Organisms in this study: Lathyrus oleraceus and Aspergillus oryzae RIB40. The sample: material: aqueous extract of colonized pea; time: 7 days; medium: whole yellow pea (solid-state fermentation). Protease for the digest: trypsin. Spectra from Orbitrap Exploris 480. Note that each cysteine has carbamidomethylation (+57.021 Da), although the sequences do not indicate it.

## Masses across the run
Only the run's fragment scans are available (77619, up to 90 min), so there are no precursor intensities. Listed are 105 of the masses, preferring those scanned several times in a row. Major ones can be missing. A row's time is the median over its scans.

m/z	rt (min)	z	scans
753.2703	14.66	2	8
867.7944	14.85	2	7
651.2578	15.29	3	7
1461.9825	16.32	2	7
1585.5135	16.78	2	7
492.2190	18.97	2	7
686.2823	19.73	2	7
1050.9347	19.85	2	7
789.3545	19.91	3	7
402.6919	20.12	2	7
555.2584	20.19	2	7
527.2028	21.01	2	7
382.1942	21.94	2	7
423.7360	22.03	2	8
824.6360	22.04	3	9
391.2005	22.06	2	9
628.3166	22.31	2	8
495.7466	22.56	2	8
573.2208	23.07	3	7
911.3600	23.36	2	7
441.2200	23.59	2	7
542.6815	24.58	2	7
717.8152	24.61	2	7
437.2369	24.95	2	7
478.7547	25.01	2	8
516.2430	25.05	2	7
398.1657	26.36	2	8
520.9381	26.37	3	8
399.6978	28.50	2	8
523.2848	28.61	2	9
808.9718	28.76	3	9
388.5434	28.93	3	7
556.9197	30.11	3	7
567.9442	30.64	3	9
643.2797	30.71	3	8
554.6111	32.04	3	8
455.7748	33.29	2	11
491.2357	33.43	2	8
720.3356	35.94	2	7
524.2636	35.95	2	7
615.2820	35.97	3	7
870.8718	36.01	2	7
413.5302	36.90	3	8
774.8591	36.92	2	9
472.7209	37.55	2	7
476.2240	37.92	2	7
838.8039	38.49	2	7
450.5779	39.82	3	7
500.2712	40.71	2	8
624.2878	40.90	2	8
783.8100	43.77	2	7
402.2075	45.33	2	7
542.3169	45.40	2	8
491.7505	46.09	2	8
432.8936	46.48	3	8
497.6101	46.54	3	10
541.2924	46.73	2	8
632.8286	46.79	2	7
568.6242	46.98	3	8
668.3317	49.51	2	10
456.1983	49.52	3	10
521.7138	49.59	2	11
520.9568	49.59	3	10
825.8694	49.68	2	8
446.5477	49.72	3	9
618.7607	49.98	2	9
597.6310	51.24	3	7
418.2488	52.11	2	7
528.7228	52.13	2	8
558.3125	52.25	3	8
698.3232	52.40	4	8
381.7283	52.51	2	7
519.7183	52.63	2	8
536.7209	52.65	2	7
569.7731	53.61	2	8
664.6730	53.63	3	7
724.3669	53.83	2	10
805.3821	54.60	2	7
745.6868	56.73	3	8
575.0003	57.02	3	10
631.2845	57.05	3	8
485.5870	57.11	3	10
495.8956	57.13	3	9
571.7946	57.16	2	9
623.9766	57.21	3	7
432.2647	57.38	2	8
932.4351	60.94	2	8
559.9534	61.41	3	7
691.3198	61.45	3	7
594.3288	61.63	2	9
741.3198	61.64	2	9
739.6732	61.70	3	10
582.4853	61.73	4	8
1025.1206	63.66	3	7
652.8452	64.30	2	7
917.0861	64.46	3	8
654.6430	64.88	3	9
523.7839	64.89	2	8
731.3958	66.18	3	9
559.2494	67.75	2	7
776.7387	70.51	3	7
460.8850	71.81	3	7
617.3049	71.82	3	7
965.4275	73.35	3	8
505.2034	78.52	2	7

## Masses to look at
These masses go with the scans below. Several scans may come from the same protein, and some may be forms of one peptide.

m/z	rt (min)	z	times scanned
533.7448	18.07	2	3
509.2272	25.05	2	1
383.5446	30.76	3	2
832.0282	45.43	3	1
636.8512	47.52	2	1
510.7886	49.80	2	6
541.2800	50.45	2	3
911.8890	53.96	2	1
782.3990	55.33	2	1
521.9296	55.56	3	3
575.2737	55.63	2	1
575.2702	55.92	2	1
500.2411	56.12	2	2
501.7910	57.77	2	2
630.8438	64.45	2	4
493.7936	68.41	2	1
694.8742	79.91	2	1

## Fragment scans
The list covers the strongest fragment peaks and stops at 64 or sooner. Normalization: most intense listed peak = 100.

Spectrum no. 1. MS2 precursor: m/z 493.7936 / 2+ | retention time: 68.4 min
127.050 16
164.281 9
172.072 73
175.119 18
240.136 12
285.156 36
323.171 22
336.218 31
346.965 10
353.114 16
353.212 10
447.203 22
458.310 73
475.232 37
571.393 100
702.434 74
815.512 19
Fragment ions:
y1 +R: 175.119
y4 +GIL: 458.310
y5 +L: 571.393
y6 +M: 702.434
y7 +L: 815.512
b2 +GN: 172.072
b3 +L: 285.156
Leading candidate: GNLMLGILR
Reliability: 99%
Source protein: glucan endo-1,3-beta-D-glucosidase (AO090003000923, Q2UK76)

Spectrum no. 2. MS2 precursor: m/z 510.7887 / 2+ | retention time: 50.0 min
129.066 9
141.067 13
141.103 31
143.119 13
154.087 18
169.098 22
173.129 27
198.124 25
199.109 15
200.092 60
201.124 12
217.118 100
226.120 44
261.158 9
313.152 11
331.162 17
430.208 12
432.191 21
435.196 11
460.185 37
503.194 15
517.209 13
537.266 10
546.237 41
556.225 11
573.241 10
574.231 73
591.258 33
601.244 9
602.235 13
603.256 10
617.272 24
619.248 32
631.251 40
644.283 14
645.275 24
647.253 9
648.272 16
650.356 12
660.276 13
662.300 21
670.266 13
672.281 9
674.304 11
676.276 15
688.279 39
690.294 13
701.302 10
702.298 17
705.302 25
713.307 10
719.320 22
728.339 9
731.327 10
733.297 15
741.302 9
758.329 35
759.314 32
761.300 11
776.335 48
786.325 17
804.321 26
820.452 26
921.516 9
Fragment ions:
y2 +NK: 261.158
y4 +FE: 537.266
y5 +L: 650.356
y7 +GI: 820.452
y8 +T: 921.516
b2 +VT: 201.124
a2: 173.129
Leading candidate: VTGILFENK
Reliability: 60%
Source protein: glucan endo-1,3-beta-D-glucosidase (AO090003000923, Q2UK76), if the peptide is right

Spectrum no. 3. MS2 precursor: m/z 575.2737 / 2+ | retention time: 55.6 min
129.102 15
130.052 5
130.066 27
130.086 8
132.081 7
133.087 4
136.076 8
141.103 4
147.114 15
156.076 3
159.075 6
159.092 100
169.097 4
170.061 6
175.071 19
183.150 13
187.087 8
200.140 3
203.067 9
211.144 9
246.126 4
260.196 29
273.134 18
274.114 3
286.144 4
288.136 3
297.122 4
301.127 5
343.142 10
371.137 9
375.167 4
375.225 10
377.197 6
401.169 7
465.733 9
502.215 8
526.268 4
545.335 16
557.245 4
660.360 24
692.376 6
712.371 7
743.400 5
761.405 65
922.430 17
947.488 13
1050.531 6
Fragment ions:
y1 +K: 147.114
y2 +I: 260.196
y3 +D: 375.225
y5 +GI: 545.335
y6 +D: 660.360
y7 +T: 761.405
y8 +W: 947.488
b2 +DS: 203.067
y1-H2O: 129.102
y1-NH3: 130.086
y7-H2O: 743.400
y8-NH3^2: 465.733
b3-H2O: 371.137
a2: 175.071
int. WT: 288.136
int. SWT: 375.167
int. DGID: 401.169
imm. W: 159.092
Leading candidate: DSWTDGIDIK
Reliability: 99%
Source protein: Nuclease S1 (nucS, P24021)

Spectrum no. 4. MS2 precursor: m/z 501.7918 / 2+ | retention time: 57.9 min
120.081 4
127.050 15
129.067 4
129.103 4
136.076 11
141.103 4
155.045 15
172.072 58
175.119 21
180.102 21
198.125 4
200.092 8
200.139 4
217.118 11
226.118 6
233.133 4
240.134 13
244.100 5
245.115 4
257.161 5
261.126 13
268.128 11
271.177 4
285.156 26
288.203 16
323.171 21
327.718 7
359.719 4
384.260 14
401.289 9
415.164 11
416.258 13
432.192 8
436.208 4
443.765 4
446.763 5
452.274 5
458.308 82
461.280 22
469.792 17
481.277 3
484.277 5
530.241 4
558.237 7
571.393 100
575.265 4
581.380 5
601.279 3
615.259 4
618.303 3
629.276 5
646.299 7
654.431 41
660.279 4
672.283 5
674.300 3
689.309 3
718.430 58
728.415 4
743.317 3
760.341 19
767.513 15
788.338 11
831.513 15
Relative to scan 1, this peptide measures about 16.00 Da heavier. Shared peaks include scan 1's b2, b3, y1, y4 and y5. Moved by the same mass: that scan's y6 to 718.430, y7 to 831.513.
Fragment ions:
y1 +R: 175.119
y2 +L: 288.203
y3 +I: 401.289
y4 +G: 458.308
y5 +L: 571.393
y6 +M[+15.9949]: 718.430
y6^2: 359.719
y7 +L: 831.513
y7^2: 416.258
b2 +GN: 172.072
b3 +L: 285.156
b4 +M[+15.9949]: 432.192
y2-NH3: 271.177
y3-NH3: 384.260
y6-CH4SO: 654.431
y6-CH4SO^2: 327.718
y7-CH4SO: 767.513
b2-NH3: 155.045
b3-NH3: 268.128
b4-NH3: 415.164
b5-CH4SO: 481.277
a3: 257.161
precursor-CH4SO^2: 469.792
int. LM[+15.9949]-CO: 233.133
int. LM[+15.9949]: 261.126
Leading candidate: GNLM[+15.9949]LGILR
Reliability: 99%
Source protein: glucan endo-1,3-beta-D-glucosidase (AO090003000923, Q2UK76)

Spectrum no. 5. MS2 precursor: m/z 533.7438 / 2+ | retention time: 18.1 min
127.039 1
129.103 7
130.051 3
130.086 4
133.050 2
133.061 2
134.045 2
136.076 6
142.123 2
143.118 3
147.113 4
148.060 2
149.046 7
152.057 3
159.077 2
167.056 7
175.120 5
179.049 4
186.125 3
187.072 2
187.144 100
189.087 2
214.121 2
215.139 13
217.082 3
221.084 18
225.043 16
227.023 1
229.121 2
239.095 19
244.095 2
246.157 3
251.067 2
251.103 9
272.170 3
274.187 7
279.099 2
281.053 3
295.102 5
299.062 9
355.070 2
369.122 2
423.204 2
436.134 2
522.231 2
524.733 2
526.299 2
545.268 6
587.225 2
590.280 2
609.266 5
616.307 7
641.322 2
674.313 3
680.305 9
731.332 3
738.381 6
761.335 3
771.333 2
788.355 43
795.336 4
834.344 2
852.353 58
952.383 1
Fragment ions:
y1 +R: 175.120
y2 +A: 246.157
y4 +M[+15.9949]E: 522.231
y5 +S: 609.266
y6 +A: 680.305
y7 +D: 795.336
y8 +G: 852.353
b2 +TI: 215.139
y5-CH4SO: 545.268
y6-CH4SO: 616.307
y7-CH4SO: 731.332
y8-CH4SO: 788.355
y8-H2O: 834.344
a2: 187.144
int. AS: 159.077
int. DA: 187.072
int. GDA: 244.095
Leading candidate: TIGDASM[+15.9949]EAR
Reliability: 99%
Source protein: glucan endo-1,3-beta-D-glucosidase (AO090003000923, Q2UK76)

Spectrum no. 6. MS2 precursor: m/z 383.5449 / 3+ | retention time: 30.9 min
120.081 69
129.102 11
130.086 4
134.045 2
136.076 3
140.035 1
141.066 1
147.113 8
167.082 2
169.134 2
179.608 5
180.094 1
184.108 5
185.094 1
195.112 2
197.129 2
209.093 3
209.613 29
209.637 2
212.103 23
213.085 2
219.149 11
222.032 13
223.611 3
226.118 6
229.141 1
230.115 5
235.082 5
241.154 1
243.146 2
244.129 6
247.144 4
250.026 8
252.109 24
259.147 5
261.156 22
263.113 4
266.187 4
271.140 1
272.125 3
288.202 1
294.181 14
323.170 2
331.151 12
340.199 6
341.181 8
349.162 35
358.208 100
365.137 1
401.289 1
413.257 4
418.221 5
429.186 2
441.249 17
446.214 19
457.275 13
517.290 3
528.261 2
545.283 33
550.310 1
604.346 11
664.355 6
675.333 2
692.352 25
Fragment ions:
y1 +K: 147.113
y2 +N: 261.156
y3 +P: 358.208
y3^2: 179.608
y4 +V: 457.275
y4^2: 229.141
y5 +F: 604.346
b2 +NH: 252.109
b3 +P: 349.162
b4 +P: 446.214
b4^2: 223.611
b5 +V: 545.283
b6 +F: 692.352
y1-H2O: 129.102
y1-NH3: 130.086
y2-H2O: 243.146
y2-NH3: 244.129
y3-H2O: 340.199
y3-NH3: 341.181
b2-NH3: 235.082
b3-H2O: 331.151
b4-NH3: 429.186
b5-NH3: 528.261
a4: 418.221
a5: 517.290
a6: 664.355
int. PV-CO: 169.134
int. PN-CO: 184.108
int. PP: 195.112
int. PV: 197.129
int. PN: 212.103
int. VF-CO: 219.149
int. VF: 247.144
int. PPV: 294.181
int. PPVF: 441.249
imm. F: 120.081
Leading candidate: NHPPVFVPNK
Reliability: 99%
Source protein: glucan endo-1,3-beta-D-glucosidase (AO090003000923, Q2UK76)

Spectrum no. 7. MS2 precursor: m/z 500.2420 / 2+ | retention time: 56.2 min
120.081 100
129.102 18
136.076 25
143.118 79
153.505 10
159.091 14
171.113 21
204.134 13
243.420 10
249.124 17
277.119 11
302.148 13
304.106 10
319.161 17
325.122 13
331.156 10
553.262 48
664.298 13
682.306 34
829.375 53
Fragment ions:
y2 +GK: 204.134
y3 +D: 319.161
y5 +SF: 553.262
y6 +E: 682.306
y7 +F: 829.375
b2 +GL: 171.113
y1-H2O: 129.102
y6-H2O: 664.298
a2: 143.118
int. FE-CO: 249.124
int. FE: 277.119
imm. F: 120.081
Leading candidate: GLFESFDGK
Reliability: 99%
Source protein: glucan endo-1,3-beta-D-glucosidase (AO090003000923, Q2UK76)

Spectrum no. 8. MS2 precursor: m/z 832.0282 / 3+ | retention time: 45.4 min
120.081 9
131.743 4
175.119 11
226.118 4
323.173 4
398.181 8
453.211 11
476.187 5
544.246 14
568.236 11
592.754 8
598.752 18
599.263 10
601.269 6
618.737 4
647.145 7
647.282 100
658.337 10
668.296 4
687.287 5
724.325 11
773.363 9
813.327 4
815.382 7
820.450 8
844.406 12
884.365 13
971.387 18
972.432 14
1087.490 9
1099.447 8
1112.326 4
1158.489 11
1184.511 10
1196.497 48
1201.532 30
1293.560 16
Fragment ions:
y1 +R: 175.119
y3 +YD: 453.211
y4 +D: 568.236
y6 +GV: 724.325
y7 +C: 884.365
y8 +S: 971.387
y9 +Q: 1099.447
y10 +P: 1196.497
y10^2: 598.752
y11 +P: 1293.560
y11^2: 647.282
b3 +PYH: 398.181
b5 +FI: 658.337
b6 +D: 773.363
b7 +A: 844.406
b9 +QD: 1087.490
b9^2: 544.246
b10 +N: 1201.532
b10^2: 601.269
b10-NH3: 1184.511
b10-NH3^2: 592.754
int. PQ: 226.118
int. PPQ: 323.173
imm. F: 120.081
Leading candidate: PYHFIDAQDNPPQSCGVDYDR
Reliability: 99%
Source protein: Nuclease S1 (nucS, P24021)

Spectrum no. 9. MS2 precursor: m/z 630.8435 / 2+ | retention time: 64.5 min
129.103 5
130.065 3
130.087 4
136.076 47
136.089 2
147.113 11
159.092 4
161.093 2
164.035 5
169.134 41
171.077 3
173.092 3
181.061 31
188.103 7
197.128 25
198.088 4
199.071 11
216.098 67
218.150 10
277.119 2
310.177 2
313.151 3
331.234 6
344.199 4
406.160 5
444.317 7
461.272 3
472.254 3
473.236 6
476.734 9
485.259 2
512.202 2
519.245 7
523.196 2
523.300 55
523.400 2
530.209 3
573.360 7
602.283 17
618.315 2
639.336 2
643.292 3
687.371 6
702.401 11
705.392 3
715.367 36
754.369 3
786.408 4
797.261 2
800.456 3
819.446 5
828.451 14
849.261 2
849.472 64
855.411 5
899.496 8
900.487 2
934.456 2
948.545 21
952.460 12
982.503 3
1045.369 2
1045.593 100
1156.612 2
Fragment ions:
y1 +K: 147.113
y2 +A: 218.150
y3 +I: 331.234
y4 +L: 444.317
y5 +E: 573.360
y6 +E: 702.401
y7 +F: 849.472
y8 +V: 948.545
y9 +P: 1045.593
y9^2: 523.300
b2 +SQ: 216.098
b3 +P: 313.151
y1-H2O: 129.103
y1-NH3: 130.087
b2-H2O: 198.088
b2-NH3: 199.071
a2: 188.103
int. PV-CO: 169.134
int. PV: 197.128
int. FE: 277.119
int. PVF: 344.199
int. FEE: 406.160
int. QPVF: 472.254
int. PVFE: 473.236
int. EELI: 485.259
int. FEEL: 519.245
int. PVFEE: 602.283
int. PVFEEL: 715.367
Leading candidate: SQPVFEELIAK
Reliability: 99%
Source protein: Nuclease S1 (nucS, P24021)
Likely also present: STSGSM[+15.9949]DDLYNMINTVK, 3+, precursor 631.28. Ions: y4 461.272, y6 705.392, b8 797.261, y8 982.503

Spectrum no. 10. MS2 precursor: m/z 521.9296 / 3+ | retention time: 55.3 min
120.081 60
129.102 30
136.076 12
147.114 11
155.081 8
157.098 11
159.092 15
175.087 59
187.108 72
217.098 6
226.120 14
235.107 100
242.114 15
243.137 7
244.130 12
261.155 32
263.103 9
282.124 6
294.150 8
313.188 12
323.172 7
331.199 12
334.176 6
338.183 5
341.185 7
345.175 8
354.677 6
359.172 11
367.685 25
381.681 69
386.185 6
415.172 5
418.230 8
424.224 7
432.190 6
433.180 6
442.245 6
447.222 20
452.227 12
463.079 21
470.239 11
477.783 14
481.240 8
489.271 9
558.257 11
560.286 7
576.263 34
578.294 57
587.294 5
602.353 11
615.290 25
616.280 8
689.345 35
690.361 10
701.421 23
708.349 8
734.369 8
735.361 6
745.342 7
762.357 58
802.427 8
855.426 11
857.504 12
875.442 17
Fragment ions:
y1 +K: 147.114
y2 +N: 261.155
y4 +AD: 447.222
y5 +E: 576.263
y6 +L: 689.345
y6^2: 345.175
y7 +L: 802.427
b3 +SLH: 338.183
b4 +N: 452.227
b5 +Y: 615.290
b6 +F: 762.357
b6^2: 381.681
b7 +L: 875.442
y1-H2O: 129.102
y2-NH3: 244.130
y5-H2O: 558.257
b6-NH3: 745.342
a5: 587.294
int. HNY: 415.172
int. YFL: 424.224
imm. F: 120.081
imm. Y: 136.076
Leading candidate: SLHNYFLLEADNK
Reliability: 99%
Source protein: glucan endo-1,3-beta-D-glucosidase (AO090003000923, Q2UK76)

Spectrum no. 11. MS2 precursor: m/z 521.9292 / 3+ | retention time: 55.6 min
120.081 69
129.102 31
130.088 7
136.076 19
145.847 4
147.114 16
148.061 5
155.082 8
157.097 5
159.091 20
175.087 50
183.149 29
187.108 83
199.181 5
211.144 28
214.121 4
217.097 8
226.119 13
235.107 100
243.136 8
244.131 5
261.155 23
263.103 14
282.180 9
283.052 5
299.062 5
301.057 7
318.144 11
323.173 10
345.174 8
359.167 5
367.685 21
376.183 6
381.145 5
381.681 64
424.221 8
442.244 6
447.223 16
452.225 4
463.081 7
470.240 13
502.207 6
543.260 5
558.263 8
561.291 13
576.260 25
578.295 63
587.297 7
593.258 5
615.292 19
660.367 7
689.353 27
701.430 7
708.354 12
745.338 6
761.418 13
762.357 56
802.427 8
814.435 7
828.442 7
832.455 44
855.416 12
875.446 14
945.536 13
Same precursor as scan 10 and at about the same time. The peaks in common include that scan's b7, y1, y2, y4, y5, y6, y6^2 and y7.
Fragment ions:
y1 +K: 147.114
y2 +N: 261.155
y3 +D: 376.183
y4 +A: 447.223
y5 +E: 576.260
y6 +L: 689.353
y6^2: 345.174
y7 +L: 802.427
b4: 452.225
b5 +Y: 615.292
b6 +F: 762.357
b6^2: 381.681
b7 +L: 875.446
y1-H2O: 129.102
y1-NH3: 130.088
y2-NH3: 244.131
y5-H2O: 558.263
b6-NH3: 745.338
a5: 587.297
int. YFL: 424.221
imm. F: 120.081
imm. Y: 136.076
Leading candidate: SLHNYFLLEADNK
Reliability: 99%
Source protein: glucan endo-1,3-beta-D-glucosidase (AO090003000923, Q2UK76)

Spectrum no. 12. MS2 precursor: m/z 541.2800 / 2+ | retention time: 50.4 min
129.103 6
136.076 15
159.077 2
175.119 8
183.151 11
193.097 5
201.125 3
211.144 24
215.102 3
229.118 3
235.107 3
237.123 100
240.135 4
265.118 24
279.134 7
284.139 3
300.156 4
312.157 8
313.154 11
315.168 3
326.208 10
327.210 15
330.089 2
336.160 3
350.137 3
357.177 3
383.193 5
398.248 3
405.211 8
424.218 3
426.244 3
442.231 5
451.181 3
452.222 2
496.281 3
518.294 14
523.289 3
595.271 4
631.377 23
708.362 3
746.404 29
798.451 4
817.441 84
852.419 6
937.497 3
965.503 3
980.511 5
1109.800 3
Fragment ions:
y1 +R: 175.119
y3 +TE: 405.211
y4 +L: 518.294
y5 +L: 631.377
y6 +D: 746.404
y7 +A: 817.441
y8 +Y: 980.511
b2 +TY: 265.118
b3 +A: 336.160
b4 +D: 451.181
a2: 237.123
int. DL-CO: 201.125
int. DL: 229.118
int. YA: 235.107
int. ADL: 300.156
int. YAD: 350.137
imm. Y: 136.076
Leading candidate: TYADLLTER
Reliability: 99%
Source protein: Nuclease S1 (nucS, P24021)

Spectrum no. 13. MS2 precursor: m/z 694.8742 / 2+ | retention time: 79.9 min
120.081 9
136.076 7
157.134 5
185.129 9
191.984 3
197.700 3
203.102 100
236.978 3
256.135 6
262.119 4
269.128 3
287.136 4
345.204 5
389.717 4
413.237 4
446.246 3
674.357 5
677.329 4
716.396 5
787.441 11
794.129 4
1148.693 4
Fragment ions:
y2 +PS: 203.102
b2 +LA: 185.129
b4 +AW[+3.9949]: 446.246
b6 +LD: 674.357
b7 +L: 787.441
a2: 157.134
int. AW[+3.9949]: 262.119
int. ASQ-H2O: 269.128
int. ASQ: 287.136
Leading candidate: LAAW[+3.9949]LDLIASQPS
Reliability: 40%
Source protein: Nuclease S1 (nucS, P24021), if the peptide is right

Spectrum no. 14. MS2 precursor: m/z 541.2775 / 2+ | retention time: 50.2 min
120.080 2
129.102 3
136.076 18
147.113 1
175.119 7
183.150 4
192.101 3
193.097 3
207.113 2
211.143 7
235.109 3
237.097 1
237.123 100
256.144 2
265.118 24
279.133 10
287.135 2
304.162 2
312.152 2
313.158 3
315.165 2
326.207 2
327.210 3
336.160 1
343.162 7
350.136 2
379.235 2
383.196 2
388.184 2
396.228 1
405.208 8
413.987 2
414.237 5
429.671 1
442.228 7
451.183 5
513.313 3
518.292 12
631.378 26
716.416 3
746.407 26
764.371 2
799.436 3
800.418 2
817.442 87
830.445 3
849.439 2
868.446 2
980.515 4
Same precursor as scan 12 and at about the same time. The peaks in common include that scan's b4, y1, y3, y4, y5, y6, y7 and y8.
Fragment ions:
y1 +R: 175.119
y2 +E: 304.162
y3 +T: 405.208
y4 +L: 518.292
y5 +L: 631.378
y6 +D: 746.407
y7 +A: 817.442
y8 +Y: 980.515
b2 +TY: 265.118
b3 +A: 336.160
b4 +D: 451.183
y2-NH3: 287.135
y3-NH3: 388.184
y7-H2O: 799.436
y7-NH3: 800.418
a2: 237.123
int. YA-CO: 207.113
int. YA: 235.109
int. YAD: 350.136
imm. Y: 136.076
Leading candidate: TYADLLTER
Reliability: 99%
Source protein: Nuclease S1 (nucS, P24021)

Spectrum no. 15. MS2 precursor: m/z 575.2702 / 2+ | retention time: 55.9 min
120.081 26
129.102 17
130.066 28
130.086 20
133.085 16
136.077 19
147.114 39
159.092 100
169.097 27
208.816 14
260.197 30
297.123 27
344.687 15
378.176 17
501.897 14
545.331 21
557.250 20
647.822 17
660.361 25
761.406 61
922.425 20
Same precursor as scan 3 and at about the same time. The peaks in common include scan 3's y1, y2, y5, y6 and y7.
Fragment ions:
y1 +K: 147.114
y2 +I: 260.197
y5 +GID: 545.331
y6 +D: 660.361
y7 +T: 761.406
y1-H2O: 129.102
y1-NH3: 130.086
imm. W: 159.092
Leading candidate: DSWTDGIDIK
Reliability: 90%
Source protein: Nuclease S1 (nucS, P24021)

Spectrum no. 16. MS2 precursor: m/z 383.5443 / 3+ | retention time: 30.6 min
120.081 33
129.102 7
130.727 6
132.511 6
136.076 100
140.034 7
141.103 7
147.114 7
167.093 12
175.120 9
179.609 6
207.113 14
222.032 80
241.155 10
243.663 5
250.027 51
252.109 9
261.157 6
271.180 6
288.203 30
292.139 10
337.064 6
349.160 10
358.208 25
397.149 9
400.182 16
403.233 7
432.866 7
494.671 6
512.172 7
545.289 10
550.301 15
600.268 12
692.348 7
The same precursor as scan 6 and at about the same time. The peaks in common include that scan's b2, b3, b5, b6, y1, y2, y3 and y3^2.
Fragment ions:
y1 +K: 147.114
y2 +N: 261.157
y3 +P: 358.208
y3^2: 179.609
b2 +NH: 252.109
b3 +P: 349.160
b5 +PV: 545.289
b6 +F: 692.348
y1-H2O: 129.102
imm. F: 120.081
Leading candidate: NHPPVFVPNK
Reliability: 99%
Source protein: glucan endo-1,3-beta-D-glucosidase (AO090003000923, Q2UK76)

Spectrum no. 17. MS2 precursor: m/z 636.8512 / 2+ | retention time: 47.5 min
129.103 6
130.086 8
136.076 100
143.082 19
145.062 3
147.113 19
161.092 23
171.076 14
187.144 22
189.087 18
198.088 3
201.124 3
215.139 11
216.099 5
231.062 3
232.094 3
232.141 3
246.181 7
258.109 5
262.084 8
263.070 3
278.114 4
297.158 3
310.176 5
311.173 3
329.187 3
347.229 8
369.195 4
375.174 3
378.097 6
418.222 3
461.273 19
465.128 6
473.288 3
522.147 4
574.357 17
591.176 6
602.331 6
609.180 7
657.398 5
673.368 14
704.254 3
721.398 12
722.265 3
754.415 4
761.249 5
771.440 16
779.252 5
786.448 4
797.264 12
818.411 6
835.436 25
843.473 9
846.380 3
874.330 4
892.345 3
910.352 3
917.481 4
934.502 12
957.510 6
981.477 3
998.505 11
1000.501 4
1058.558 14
Fragment ions: -
Leading candidate: not identified

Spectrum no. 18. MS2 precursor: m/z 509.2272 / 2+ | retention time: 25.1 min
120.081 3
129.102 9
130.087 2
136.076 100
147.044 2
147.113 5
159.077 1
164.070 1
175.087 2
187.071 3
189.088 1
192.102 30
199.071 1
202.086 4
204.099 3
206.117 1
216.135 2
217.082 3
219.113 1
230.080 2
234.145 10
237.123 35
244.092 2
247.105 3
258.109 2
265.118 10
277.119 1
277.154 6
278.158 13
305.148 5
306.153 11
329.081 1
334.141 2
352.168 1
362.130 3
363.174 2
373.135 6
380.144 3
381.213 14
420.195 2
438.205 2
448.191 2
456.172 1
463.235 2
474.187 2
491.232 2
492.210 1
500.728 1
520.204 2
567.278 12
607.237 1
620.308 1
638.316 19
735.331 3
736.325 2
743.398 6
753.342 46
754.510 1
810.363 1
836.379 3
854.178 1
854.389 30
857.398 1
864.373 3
Fragment ions:
y1 +K: 147.113
y2 +S: 234.145
y3 +F: 381.213
y5 +GE: 567.278
y6 +A: 638.316
y7 +D: 753.342
y8 +T: 854.389
b2 +YT: 265.118
b3 +D: 380.144
y1-H2O: 129.102
y1-NH3: 130.087
y2-H2O: 216.135
y6-H2O: 620.308
y7-H2O: 735.331
y8-H2O: 836.379
b2-H2O: 247.105
a2: 237.123
int. DA-CO: 159.077
int. DA: 187.071
int. TD-CO: 189.088
int. TD-H2O: 199.071
int. TD: 217.082
int. DAG: 244.092
int. AGE: 258.109
int. EF: 277.119
int. GEF: 334.141
int. DAGE: 373.135
imm. F: 120.081
imm. Y: 136.076
Leading candidate: YTDAGEFSK
Reliability: 99%
Source protein: Nuclease S1 (nucS, P24021)

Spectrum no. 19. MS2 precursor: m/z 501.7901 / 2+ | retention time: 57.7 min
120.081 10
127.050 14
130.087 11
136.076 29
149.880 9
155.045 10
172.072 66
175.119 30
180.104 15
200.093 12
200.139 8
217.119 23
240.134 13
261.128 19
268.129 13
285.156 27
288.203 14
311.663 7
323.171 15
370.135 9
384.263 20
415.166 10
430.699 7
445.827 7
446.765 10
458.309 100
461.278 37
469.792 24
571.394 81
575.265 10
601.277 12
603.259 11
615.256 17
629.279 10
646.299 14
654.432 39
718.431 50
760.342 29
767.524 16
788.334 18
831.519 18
Same precursor as scan 4 and at about the same time. Shared peaks include that scan's b2, b3, y1, y2, y4, y5, y6 and y7.
Fragment ions:
y1 +R: 175.119
y2 +L: 288.203
y4 +GI: 458.309
y5 +L: 571.394
y6 +M[+15.9949]: 718.431
y7 +L: 831.519
b2 +GN: 172.072
b3 +L: 285.156
y3-NH3: 384.263
y6-CH4SO: 654.432
b2-NH3: 155.045
b3-NH3: 268.129
b4-NH3: 415.166
precursor-CH4SO^2: 469.792
int. LM[+15.9949]: 261.128
Leading candidate: GNLM[+15.9949]LGILR
Reliability: 99%
Source protein: glucan endo-1,3-beta-D-glucosidase (AO090003000923, Q2UK76)

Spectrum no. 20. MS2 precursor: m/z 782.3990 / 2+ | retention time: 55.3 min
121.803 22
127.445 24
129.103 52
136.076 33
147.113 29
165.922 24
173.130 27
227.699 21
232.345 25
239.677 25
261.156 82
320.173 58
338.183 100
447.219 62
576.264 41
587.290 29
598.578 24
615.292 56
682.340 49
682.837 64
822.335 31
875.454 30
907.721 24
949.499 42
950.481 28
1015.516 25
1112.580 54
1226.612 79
The same neutral mass as scan 10, at another charge and at about the same time. Shared peaks include that scan's b3, b5, b7, y1, y2, y4 and y5.
Fragment ions:
y1 +K: 147.113
y2 +N: 261.156
y4 +AD: 447.219
y5 +E: 576.264
y8 +FLL: 949.499
y9 +Y: 1112.580
y10 +N: 1226.612
y11^2 +H: 682.340
b3 +SLH: 338.183
b5 +NY: 615.292
b7 +FL: 875.454
y1-H2O: 129.103
b3-H2O: 320.173
a2: 173.130
imm. Y: 136.076
y11^2 M+1: 682.837
Leading candidate: SLHNYFLLEADNK
Reliability: 90%
Source protein: glucan endo-1,3-beta-D-glucosidase (AO090003000923, Q2UK76)

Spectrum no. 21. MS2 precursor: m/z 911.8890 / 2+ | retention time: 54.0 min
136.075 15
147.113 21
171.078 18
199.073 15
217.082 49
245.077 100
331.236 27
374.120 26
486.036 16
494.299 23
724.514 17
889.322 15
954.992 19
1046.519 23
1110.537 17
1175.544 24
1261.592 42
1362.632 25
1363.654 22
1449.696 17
Fragment ions:
y1 +K: 147.113
y3 +AL: 331.236
y4 +Y: 494.299
y11: 1261.592
y12 +T: 1362.632
b2 +DE: 245.077
b3 +E: 374.120
a2: 217.082
imm. Y: 136.075
Leading candidate: DEESTSEDAM[+15.9949]FAYALK
Reliability: 90%
Source protein: glucan endo-1,3-beta-D-glucosidase (AO090003000923, Q2UK76)

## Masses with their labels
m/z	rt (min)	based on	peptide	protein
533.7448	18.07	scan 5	TIGDASM[+15.9949]EAR	glucan endo-1,3-beta-D-glucosidase (Q2UK76)
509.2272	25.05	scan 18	YTDAGEFSK	nucS
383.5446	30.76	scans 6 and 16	NHPPVFVPNK	glucan endo-1,3-beta-D-glucosidase (Q2UK76)
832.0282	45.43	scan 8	PYHFIDAQDNPPQSCGVDYDR	nucS
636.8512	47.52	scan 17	not assigned	-
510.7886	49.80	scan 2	VTGILFENK (uncertain)	glucan endo-1,3-beta-D-glucosidase (Q2UK76), if the peptide is right
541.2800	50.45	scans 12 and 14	TYADLLTER	nucS
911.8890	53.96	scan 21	DEESTSEDAM[+15.9949]FAYALK	glucan endo-1,3-beta-D-glucosidase (Q2UK76)
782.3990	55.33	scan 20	SLHNYFLLEADNK	glucan endo-1,3-beta-D-glucosidase (Q2UK76)
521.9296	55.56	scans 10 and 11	SLHNYFLLEADNK	glucan endo-1,3-beta-D-glucosidase (Q2UK76)
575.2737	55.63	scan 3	DSWTDGIDIK	nucS
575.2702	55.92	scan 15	DSWTDGIDIK	nucS
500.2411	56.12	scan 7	GLFESFDGK	glucan endo-1,3-beta-D-glucosidase (Q2UK76)
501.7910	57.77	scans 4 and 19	GNLM[+15.9949]LGILR	glucan endo-1,3-beta-D-glucosidase (Q2UK76)
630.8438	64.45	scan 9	SQPVFEELIAK	nucS
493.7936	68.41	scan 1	GNLMLGILR	glucan endo-1,3-beta-D-glucosidase (Q2UK76)
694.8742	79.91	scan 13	LAAW[+3.9949]LDLIASQPS (only a guess)	nucS, if the peptide is right

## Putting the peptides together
- Scans 1, 4, 5, 6, 7, 10, 11, 16, 19, 20 and 21: 6 peptides of glucan endo-1,3-beta-D-glucosidase (AO090003000923, Q2UK76). These scans cover residues 537-561, 566-584 and 586-608 of its 736 residues. Scan 2 may belong here too.
- Scans 3, 8, 9, 12, 14, 15 and 18: 5 peptides of Nuclease S1 (nucS, P24021). These scans cover residues 69-98, 190-198, 209-218 and 260-270 of its 287 residues. Scan 13 may belong here too.